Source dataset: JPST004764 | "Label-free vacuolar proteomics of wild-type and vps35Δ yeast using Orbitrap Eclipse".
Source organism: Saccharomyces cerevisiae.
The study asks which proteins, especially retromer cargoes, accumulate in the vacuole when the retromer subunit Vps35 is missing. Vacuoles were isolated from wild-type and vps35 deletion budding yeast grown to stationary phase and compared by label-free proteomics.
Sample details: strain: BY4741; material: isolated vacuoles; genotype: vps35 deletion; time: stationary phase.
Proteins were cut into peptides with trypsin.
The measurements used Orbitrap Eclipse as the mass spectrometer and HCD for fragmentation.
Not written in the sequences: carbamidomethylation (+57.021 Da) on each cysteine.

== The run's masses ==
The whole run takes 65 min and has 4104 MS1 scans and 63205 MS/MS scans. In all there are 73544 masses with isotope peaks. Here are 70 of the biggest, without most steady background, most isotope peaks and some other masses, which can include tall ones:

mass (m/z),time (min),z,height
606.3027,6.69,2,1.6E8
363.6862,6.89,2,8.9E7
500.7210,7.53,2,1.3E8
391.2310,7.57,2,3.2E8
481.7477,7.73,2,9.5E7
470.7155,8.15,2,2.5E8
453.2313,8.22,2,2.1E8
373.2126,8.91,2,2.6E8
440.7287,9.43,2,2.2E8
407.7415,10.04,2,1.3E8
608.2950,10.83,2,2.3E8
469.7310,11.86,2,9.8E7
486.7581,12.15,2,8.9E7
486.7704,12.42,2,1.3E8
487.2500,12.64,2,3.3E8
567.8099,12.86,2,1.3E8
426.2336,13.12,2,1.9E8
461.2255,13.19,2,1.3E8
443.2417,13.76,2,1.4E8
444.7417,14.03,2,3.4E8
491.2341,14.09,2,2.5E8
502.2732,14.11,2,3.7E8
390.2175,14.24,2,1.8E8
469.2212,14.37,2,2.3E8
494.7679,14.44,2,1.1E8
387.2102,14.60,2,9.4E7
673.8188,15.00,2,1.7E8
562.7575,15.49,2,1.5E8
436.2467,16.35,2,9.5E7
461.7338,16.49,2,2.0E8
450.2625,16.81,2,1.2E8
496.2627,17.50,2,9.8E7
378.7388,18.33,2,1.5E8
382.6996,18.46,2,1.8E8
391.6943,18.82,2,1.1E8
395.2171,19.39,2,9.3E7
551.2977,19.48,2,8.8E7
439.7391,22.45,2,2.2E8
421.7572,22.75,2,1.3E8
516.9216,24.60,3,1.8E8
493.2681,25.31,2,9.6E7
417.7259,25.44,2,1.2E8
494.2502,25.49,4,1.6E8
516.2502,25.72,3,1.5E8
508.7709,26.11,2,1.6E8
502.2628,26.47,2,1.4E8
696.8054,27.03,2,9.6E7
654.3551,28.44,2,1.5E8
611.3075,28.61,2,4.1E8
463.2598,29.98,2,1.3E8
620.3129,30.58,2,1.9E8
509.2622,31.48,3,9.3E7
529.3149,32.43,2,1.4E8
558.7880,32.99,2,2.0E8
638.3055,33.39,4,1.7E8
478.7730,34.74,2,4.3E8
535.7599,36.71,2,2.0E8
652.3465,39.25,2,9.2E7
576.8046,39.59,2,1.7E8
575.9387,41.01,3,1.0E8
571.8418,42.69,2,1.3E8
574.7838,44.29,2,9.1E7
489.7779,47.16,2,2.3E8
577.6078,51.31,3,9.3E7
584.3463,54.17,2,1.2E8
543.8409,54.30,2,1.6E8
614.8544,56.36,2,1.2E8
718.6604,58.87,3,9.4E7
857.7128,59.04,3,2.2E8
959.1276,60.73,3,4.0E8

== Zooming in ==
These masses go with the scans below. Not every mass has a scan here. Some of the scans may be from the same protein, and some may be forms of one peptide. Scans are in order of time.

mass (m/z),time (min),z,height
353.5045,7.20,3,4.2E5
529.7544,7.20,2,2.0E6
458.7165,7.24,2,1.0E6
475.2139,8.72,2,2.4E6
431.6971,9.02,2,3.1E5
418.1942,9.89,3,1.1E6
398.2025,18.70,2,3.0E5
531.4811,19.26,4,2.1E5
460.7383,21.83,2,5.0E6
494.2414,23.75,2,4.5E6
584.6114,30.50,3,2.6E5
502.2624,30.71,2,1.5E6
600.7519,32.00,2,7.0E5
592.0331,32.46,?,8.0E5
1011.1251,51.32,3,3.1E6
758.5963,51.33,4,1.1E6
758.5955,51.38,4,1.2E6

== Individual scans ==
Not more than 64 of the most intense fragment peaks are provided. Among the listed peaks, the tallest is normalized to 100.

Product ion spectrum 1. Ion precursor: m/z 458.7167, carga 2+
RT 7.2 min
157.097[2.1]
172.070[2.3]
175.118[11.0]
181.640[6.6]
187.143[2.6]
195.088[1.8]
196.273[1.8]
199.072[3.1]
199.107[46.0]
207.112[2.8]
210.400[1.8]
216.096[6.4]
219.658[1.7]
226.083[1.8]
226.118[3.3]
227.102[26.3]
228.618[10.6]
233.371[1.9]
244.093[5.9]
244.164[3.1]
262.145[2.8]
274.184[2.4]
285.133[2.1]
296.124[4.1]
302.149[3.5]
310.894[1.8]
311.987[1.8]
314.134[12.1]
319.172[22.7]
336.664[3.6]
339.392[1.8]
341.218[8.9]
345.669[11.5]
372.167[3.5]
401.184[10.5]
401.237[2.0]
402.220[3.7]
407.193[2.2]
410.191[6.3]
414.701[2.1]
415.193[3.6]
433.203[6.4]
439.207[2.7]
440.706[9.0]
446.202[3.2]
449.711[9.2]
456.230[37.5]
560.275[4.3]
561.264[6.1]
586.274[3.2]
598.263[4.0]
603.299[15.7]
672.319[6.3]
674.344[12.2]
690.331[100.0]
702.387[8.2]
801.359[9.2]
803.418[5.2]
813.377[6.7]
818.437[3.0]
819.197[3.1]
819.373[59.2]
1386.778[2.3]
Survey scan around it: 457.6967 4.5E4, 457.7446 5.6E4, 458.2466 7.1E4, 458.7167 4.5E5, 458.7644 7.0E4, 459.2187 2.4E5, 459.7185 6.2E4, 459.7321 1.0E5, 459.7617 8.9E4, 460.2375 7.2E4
Likeliest peptide: PESFHGSR
Assignment confidence: 99%
Annotation: 690.331 [y(6)], 819.373 [y(7)], 199.107 [a(2)], 456.230 [y(4)], 227.102 [b(2)], 319.172 [y(3)], 603.299 [y(5)], 314.134 [b(3)], 345.669 [y(6)^2+], 175.118 [y(1)], 228.618 [y(4)^2+], 401.184 [y(7)-H2O^2+], 801.359 [y(7)-H2O], 449.711 [prec-H2O^2+], 410.191 [y(7)^2+], 672.319 [y(6)-H2O], 296.124 [b(3)-H2O], 598.263 [b(5)], 336.664 [y(6)-H2O^2+], 372.167 [SFH internal], 302.149 [y(5)^2+], 586.274 [y(5)-NH3], 439.207 [y(4)-NH3], 285.133 [FH internal], 195.088 [HG internal]

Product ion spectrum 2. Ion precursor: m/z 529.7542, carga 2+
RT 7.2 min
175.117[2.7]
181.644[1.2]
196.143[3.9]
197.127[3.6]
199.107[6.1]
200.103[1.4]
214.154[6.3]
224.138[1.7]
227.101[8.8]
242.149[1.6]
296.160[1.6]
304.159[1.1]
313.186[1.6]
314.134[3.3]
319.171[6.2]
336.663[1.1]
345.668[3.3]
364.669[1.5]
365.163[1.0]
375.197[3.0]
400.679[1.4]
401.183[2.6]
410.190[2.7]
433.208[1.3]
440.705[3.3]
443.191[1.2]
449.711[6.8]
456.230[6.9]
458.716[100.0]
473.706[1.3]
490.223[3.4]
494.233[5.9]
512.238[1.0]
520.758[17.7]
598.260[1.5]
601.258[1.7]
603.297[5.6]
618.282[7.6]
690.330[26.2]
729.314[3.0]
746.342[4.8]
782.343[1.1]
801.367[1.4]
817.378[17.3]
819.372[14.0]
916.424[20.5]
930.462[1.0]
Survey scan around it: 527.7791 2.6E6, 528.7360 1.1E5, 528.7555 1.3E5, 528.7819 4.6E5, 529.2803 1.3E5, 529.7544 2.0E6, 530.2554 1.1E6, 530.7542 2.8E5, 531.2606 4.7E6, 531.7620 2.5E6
Compared with scan 1, the neutral mass is about 142.07 Da heavier. The two peak together, so the shorter may have broken off the longer in the ion source. Recurring here: that scan's y(1), y(3), y(4), y(5), y(6), y(6)^2+, y(7) and y(7)^2+.
Likeliest peptide: AAPESFHGSR
Assignment confidence: 99%
Annotation: 458.716 [y(8)^2+], 690.330 [y(6)], 916.424 [y(8)], 819.372 [y(7)], 227.101 [PE internal], 456.230 [y(4)], 449.711 [y(8)-H2O^2+], 319.171 [y(3)], 199.107 [PE-CO internal], 494.233 [y(9)^2+], 603.297 [y(5)], 314.134 [PES internal], 345.668 [y(6)^2+], 410.190 [y(7)^2+], 175.117 [y(1)], 401.183 [y(7)-H2O^2+], 598.260 [PESFH internal], 801.367 [y(7)-H2O], 336.663 [y(6)-H2O^2+]
Likely co-fragmented peptide: QIAQQDAER (2+, m/z 529.76): 242.149 [b(2)], 304.159 [y(2)], 313.186 [b(3)], 375.197 [y(3)], 490.223 [y(4)], 618.282 [y(5)], 746.342 [y(6)], 817.378 [y(7)], 930.462 [y(8)]

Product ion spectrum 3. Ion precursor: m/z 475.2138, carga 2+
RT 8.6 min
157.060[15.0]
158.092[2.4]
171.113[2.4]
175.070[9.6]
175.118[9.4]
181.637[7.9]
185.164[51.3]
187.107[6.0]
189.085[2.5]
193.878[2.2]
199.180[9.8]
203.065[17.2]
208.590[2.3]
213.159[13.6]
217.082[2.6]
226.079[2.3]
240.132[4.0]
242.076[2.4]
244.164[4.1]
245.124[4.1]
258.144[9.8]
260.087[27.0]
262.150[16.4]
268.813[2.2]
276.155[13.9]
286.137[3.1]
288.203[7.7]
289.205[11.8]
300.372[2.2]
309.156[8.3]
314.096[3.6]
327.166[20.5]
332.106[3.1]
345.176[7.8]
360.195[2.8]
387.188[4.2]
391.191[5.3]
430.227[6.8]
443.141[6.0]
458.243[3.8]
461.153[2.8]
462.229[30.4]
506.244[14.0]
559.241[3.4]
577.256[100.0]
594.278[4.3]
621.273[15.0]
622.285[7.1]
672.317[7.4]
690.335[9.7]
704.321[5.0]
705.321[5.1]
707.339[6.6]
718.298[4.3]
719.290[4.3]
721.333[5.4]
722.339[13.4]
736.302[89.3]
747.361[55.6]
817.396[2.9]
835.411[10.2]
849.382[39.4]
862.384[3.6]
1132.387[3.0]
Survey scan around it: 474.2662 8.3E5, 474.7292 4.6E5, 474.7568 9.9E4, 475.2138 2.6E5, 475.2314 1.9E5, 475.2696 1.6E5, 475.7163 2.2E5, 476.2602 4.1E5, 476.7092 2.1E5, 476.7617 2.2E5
Likeliest peptide: SDGIDAESR
Assignment confidence: 99%
Annotation: 577.256 [y(5)], 747.361 [y(7)], 462.229 [y(4)], 260.087 [b(3)], 203.065 [b(2)], 262.150 [y(2)], 690.335 [y(6)], 175.070 [a(2)], 175.118 [y(1)], 391.191 [y(3)], 245.124 [y(2)-NH3], 862.384 [y(8)], 286.137 [DGI internal], 158.092 [y(1)-NH3], 242.076 [b(3)-H2O]

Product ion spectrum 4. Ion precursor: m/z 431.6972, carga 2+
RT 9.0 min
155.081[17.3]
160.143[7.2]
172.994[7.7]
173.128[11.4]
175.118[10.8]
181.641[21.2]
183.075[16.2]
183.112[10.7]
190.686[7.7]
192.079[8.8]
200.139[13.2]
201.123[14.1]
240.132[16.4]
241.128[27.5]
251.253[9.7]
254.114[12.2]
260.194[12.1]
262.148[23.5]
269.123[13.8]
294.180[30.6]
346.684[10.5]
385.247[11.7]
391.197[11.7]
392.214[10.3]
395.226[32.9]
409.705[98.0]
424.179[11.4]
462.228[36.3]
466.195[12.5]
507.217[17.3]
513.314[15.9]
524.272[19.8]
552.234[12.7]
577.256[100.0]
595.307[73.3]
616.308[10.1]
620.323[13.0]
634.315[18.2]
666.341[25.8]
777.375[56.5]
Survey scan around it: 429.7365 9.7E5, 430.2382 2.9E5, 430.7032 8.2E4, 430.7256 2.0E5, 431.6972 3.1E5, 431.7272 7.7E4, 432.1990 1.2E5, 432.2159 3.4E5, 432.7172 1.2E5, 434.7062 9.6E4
Relative to scan 3, the neutral mass is about 87.03 Da lighter. Shared peaks include that scan's y(1), y(2), y(3), y(4) and y(5).
Likeliest peptide: DGIDAESR
Assignment confidence: 99%
Annotation: 577.256 [y(5)], 462.228 [y(4)], 262.148 [y(2)], 391.197 [y(3)], 175.118 [y(1)]

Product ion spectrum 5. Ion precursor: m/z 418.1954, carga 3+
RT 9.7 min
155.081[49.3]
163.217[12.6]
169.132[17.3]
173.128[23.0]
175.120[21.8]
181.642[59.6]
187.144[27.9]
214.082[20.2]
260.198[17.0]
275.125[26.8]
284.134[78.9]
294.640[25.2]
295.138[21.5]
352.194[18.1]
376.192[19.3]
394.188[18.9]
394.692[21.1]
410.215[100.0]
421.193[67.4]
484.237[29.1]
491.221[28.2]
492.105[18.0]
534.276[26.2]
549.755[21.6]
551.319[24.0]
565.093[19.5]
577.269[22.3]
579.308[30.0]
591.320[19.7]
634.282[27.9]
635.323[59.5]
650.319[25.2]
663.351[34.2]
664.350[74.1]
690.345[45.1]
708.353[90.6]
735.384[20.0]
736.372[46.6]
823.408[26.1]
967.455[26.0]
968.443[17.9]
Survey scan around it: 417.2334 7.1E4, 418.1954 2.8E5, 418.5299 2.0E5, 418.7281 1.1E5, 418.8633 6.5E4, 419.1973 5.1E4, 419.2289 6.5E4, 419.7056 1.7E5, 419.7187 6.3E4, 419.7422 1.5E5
Likeliest peptide: GPMGSSTTLHHQ
Assignment confidence: 99%
Annotation: 284.134 [y(2)], 421.193 [y(3)], 635.323 [y(5)], 155.081 [b(2)], 736.372 [y(6)], 534.276 [y(4)], 823.408 [y(7)], 967.455 [y(9)], 549.755 [y(10)^2+], 352.194 [TLH internal]

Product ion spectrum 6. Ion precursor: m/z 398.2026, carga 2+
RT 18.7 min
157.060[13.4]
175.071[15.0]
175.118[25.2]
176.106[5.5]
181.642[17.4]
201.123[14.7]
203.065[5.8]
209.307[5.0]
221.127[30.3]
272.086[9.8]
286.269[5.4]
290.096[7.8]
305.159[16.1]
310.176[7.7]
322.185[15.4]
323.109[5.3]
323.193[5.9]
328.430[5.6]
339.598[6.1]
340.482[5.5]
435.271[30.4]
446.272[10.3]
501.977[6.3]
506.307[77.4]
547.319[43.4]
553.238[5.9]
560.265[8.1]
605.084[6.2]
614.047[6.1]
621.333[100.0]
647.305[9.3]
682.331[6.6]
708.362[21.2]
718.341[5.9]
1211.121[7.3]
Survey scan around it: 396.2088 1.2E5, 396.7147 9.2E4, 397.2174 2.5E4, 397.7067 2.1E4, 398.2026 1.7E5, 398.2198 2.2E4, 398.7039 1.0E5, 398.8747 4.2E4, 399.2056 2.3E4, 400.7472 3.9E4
Likeliest peptide: SSDALFR
Assignment confidence: 99%
Annotation: 621.333 [y(5)], 506.307 [y(4)], 435.271 [y(3)], 175.118 [y(1)], 708.362 [y(6)], 305.159 [y(2)-NH3], 322.185 [y(2)], 175.071 [b(2)], 157.060 [b(2)-H2O], 272.086 [b(3)-H2O], 290.096 [b(3)], 203.065 [SD internal]

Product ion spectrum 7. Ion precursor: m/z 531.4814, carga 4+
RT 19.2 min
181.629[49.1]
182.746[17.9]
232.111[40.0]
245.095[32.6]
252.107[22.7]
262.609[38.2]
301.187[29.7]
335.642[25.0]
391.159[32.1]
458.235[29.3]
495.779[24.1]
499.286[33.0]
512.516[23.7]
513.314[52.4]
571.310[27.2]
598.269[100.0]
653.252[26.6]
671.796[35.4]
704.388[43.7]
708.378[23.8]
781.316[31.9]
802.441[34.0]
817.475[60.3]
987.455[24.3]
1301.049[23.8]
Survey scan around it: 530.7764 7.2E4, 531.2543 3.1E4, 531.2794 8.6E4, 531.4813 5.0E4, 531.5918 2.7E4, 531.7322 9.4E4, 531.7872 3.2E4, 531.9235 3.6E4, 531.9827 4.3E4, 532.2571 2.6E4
Likeliest peptide: PSHSDEQFDQEDHIDAPR
Assignment confidence: 90%
Annotation: 598.269 [y(10)^2+], 262.609 [b(5)^2+], 671.796 [y(11)^2+], 391.159 [b(7)^2+], 781.316 [b(7)], 458.235 [y(4)], 653.252 [b(6)], 708.378 [y(6)]

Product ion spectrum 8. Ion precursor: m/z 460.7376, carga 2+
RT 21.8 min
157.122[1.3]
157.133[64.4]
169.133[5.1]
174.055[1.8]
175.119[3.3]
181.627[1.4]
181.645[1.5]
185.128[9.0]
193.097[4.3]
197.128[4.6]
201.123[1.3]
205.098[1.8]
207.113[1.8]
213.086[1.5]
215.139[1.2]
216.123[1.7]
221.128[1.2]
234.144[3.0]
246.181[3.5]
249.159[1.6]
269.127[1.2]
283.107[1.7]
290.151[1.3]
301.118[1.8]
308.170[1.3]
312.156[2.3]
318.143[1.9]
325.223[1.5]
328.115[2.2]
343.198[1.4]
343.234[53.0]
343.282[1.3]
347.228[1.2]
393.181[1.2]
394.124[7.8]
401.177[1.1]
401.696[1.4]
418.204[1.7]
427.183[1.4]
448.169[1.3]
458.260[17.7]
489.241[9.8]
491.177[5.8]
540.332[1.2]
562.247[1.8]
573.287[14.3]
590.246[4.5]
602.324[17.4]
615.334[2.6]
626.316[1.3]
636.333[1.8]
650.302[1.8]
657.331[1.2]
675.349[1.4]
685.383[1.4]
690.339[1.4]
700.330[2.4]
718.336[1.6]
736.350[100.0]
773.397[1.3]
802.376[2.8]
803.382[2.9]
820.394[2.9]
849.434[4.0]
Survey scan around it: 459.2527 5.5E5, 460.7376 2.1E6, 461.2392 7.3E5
Likeliest peptide: AIYDDPVK
Assignment confidence: 99%
Annotation: 736.350 [y(6)], 157.133 [a(2)], 343.234 [y(3)], 458.260 [y(4)], 573.287 [y(5)], 185.128 [b(2)], 394.124 [YDD internal], 491.177 [YDDP internal], 169.133 [PV-CO internal], 197.128 [PV internal], 849.434 [y(7)], 246.181 [y(2)], 312.156 [DPV internal], 328.115 [DDP internal], 718.336 [y(6)-H2O], 213.086 [DP internal], 325.223 [y(3)-H2O], 427.183 [DDPV internal]

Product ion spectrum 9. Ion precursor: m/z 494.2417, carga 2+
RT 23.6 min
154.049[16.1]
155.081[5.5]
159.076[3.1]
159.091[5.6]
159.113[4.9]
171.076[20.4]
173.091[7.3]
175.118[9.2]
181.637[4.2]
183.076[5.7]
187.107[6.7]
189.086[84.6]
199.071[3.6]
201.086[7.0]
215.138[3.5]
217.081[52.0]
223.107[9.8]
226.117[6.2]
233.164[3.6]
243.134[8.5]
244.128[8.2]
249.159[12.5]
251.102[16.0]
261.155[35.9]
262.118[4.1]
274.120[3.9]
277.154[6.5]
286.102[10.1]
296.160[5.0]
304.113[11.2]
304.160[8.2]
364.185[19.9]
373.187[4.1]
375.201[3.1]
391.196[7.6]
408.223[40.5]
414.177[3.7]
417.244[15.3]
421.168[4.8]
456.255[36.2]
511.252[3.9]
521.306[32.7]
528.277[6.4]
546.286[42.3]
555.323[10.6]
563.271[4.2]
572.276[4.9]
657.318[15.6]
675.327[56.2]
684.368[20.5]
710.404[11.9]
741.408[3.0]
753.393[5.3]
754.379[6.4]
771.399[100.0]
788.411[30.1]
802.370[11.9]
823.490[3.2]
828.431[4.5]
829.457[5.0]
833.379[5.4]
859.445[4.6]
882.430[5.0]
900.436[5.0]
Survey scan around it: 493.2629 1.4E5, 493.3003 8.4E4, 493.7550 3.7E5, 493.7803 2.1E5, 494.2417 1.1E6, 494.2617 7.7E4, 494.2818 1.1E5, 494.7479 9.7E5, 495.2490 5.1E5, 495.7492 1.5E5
Likeliest peptide: SESYLFNK
Assignment confidence: 99%
Annotation: 771.399 [y(6)], 189.086 [a(2)], 217.081 [b(2)], 408.223 [y(3)], 261.155 [y(2)], 521.306 [y(4)], 684.368 [y(5)], 364.185 [SYL internal], 251.102 [SY internal], 249.159 [YL-CO internal], 304.113 [b(3)], 286.102 [b(3)-H2O], 223.107 [SY-CO internal], 244.128 [y(2)-NH3], 391.196 [y(3)-NH3], 277.154 [YL internal], 754.379 [y(6)-NH3], 753.393 [y(6)-H2O], 900.436 [y(7)], 882.430 [y(7)-H2O], 262.118 [FN internal], 511.252 [SYLF internal], 199.071 [b(2)-H2O], 375.201 [LFN internal]
Likely co-fragmented peptide: EALEELER (2+, m/z 494.75): 175.118 [y(1)], 201.086 [b(2)], 304.160 [y(2)], 417.244 [y(3)], 546.286 [y(4)], 675.327 [y(5)], 788.411 [y(6)], 859.445 [y(7)]

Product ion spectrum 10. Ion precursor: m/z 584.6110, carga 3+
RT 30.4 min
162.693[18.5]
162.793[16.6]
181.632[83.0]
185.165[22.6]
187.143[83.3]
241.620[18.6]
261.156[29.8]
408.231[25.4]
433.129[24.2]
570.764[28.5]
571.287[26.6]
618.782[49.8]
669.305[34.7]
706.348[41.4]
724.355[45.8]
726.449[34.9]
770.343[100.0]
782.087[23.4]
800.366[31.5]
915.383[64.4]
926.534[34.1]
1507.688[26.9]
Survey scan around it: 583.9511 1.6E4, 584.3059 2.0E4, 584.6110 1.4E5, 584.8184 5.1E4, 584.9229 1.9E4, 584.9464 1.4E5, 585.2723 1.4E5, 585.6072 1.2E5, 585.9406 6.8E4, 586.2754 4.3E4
Likeliest peptide: VLTHDGTLDNDYFNK
Assignment confidence: 99%
Annotation: 770.343 [y(13)^2+], 915.383 [y(7)], 724.355 [b(7)], 706.348 [b(7)-H2O], 800.366 [y(6)], 261.156 [y(2)], 571.287 [y(4)], 408.231 [y(3)], 185.165 [a(2)]

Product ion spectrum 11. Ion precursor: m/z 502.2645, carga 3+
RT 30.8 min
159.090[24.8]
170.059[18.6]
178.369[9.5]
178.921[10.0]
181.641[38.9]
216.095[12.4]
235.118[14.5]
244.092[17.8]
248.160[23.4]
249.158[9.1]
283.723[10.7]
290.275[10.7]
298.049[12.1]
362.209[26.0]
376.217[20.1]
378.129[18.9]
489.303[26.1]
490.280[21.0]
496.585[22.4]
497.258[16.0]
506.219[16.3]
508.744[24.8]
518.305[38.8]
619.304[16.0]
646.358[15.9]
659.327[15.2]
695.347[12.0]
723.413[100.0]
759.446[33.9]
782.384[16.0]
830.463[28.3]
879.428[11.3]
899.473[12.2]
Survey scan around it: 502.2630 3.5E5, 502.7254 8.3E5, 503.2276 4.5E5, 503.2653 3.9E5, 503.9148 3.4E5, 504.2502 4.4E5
Likeliest peptide: KFDDLYPHLASAK
Assignment confidence: 99%
Annotation: 723.413 [y(7)], 489.303 [y(5)], 362.209 [y(7)^2+], 508.744 [b(8)^2+], 496.585 [prec-NH3^3+], 376.217 [y(4)], 378.129 [FDD internal], 506.219 [b(4)], 619.304 [b(5)], 782.384 [b(6)], 879.428 [b(7)]

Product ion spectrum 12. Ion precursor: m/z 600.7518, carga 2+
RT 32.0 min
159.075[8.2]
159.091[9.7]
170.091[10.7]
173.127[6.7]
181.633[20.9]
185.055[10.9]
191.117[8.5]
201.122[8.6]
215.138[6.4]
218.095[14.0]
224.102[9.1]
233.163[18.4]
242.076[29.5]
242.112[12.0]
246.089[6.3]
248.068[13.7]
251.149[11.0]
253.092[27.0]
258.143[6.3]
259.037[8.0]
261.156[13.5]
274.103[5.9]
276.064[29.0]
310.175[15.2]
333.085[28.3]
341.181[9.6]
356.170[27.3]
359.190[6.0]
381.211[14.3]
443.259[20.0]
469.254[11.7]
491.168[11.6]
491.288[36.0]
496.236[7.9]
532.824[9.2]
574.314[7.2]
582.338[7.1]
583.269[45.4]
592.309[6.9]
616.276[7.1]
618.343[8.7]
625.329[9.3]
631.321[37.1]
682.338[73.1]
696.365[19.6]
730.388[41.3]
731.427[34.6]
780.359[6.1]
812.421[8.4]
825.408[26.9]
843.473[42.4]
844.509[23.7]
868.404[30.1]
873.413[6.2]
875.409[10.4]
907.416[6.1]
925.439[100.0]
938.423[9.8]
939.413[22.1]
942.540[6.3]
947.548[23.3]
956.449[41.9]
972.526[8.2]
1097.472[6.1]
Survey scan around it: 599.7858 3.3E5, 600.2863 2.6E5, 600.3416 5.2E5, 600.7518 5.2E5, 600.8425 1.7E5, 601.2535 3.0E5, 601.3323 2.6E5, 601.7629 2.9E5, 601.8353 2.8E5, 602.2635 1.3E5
Likeliest peptide: DCGWVSDAYK
Assignment confidence: 99%
Annotation: 925.439 [y(8)], 682.338 [y(6)], 583.269 [y(5)], 276.064 [b(2)], 333.085 [b(3)], 310.175 [y(2)], 381.211 [y(3)], 248.068 [a(2)], 159.091 [imm W], 496.236 [y(4)], 274.103 [SDA internal]

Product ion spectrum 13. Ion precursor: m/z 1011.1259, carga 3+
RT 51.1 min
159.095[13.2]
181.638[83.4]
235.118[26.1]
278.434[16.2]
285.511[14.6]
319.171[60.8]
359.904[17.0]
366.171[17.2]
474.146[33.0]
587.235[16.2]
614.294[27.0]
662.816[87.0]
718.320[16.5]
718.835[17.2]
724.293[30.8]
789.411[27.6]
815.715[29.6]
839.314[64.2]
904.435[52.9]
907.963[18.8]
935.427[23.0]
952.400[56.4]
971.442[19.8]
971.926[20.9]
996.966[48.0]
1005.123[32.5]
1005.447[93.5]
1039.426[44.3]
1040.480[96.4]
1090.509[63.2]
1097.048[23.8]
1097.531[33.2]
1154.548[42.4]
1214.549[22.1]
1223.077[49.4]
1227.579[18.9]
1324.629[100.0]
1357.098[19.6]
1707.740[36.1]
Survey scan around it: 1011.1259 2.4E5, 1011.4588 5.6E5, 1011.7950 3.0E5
Likeliest peptide: NDDELHDISPSLNEQPHWDLIEDGSR
Assignment confidence: 90%
Annotation: 1324.629 [y(11)], 1040.480 [y(18)^2+], 1005.447 [prec-NH3^3+], 662.816 [y(11)^2+], 839.314 [b(7)], 1090.509 [y(9)], 319.171 [y(3)], 952.400 [b(8)], 904.435 [y(8)], 1223.077 [y(21)^2+], 996.966 [y(17)^2+], 1039.426 [b(9)], 1154.548 [y(20)^2+], 1707.740 [b(15)], 474.146 [b(4)], 1005.123 [prec-H2O^3+], 724.293 [b(6)], 789.411 [y(7)], 614.294 [y(10)^2+], 235.118 [PH internal], 1097.048 [y(19)^2+], 1214.549 [y(21)-NH3^2+], 971.442 [b(17)^2+], 1357.098 [b(23)^2+], 1227.579 [y(10)], 718.320 [y(12)-NH3^2+], 587.235 [b(5)]

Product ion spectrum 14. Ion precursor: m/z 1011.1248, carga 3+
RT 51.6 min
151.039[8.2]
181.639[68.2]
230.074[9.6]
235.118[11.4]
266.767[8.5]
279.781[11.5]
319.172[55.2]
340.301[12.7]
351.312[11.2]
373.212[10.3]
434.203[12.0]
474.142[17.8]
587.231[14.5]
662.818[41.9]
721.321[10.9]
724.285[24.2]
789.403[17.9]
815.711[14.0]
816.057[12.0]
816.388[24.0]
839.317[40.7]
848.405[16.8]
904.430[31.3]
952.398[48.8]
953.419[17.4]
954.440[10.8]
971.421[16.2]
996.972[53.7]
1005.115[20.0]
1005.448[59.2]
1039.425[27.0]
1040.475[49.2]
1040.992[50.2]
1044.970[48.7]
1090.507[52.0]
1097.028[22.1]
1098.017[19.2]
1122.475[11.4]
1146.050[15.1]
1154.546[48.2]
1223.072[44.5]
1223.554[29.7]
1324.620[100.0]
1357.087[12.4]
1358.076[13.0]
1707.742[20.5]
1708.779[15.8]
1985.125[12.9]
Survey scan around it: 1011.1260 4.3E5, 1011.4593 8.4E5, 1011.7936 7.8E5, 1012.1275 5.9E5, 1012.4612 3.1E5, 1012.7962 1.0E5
The same precursor as scan 13 and at about the same time. The peaks in common include scan 13's y(9), y(11), y(11)^2+, y(17)^2+, y(18)^2+, y(19)^2+, y(20)^2+ and y(21)^2+.
Likeliest peptide: NDDELHDISPSLNEQPHWDLIEDGSR
Assignment confidence: 99%
Annotation: 1324.620 [y(11)], 1005.448 [prec-NH3^3+], 319.172 [y(3)], 996.972 [y(17)^2+], 1090.507 [y(9)], 1040.475 [y(18)^2+], 952.398 [b(8)], 1154.546 [y(20)^2+], 1223.072 [y(21)^2+], 662.818 [y(11)^2+], 839.317 [b(7)], 904.430 [y(8)], 1039.425 [b(9)], 724.285 [b(6)], 1097.028 [y(19)^2+], 1707.742 [b(15)], 1005.115 [prec-H2O^3+], 789.403 [y(7)], 474.142 [b(4)], 848.405 [y(14)^2+], 971.421 [b(17)^2+], 1146.050 [y(20)-NH3^2+], 587.231 [b(5)], 1357.087 [b(23)^2+], 434.203 [y(4)], 235.118 [PH internal], 230.074 [b(2)]

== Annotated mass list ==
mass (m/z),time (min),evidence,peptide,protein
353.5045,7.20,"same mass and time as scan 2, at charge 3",AAPESFHGSR,TCO89
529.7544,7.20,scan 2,AAPESFHGSR,TCO89
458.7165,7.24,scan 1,PESFHGSR,TCO89
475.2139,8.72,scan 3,SDGIDAESR,TCO89
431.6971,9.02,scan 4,DGIDAESR,TCO89
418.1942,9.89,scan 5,GPMGSSTTLHHQ,TCO89
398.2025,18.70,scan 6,SSDALFR,TCO89
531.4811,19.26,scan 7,PSHSDEQFDQEDHIDAPR,TCO89
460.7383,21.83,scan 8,AIYDDPVK,LCL2
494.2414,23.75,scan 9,SESYLFNK,TCO89
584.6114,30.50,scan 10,VLTHDGTLDNDYFNK,TCO89
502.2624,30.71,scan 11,KFDDLYPHLASAK,TCO89
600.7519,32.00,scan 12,DCGWVSDAYK,LCL2
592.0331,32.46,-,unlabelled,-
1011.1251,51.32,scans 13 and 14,NDDELHDISPSLNEQPHWDLIEDGSR,MRL1
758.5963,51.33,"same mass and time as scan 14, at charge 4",NDDELHDISPSLNEQPHWDLIEDGSR,MRL1
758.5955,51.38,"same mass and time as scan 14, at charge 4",NDDELHDISPSLNEQPHWDLIEDGSR,MRL1

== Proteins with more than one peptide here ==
- Scans 1, 2, 3, 4, 5, 6, 7, 9, 10 and 11: 10 peptides of Target of rapamycin complex 1 subunit TCO89 (TCO89, Q08921). These scans cover residues 50-64, 73-79, 331-348, 508-517, 582-590, 697-709, 720-727 and 758-769 of its 799 residues.
- Scans 8 and 12: 2 peptides of Long chronological lifespan protein 2 (LCL2, Q08045). These scans cover residues 102-109 and 120-129 of its 131 residues.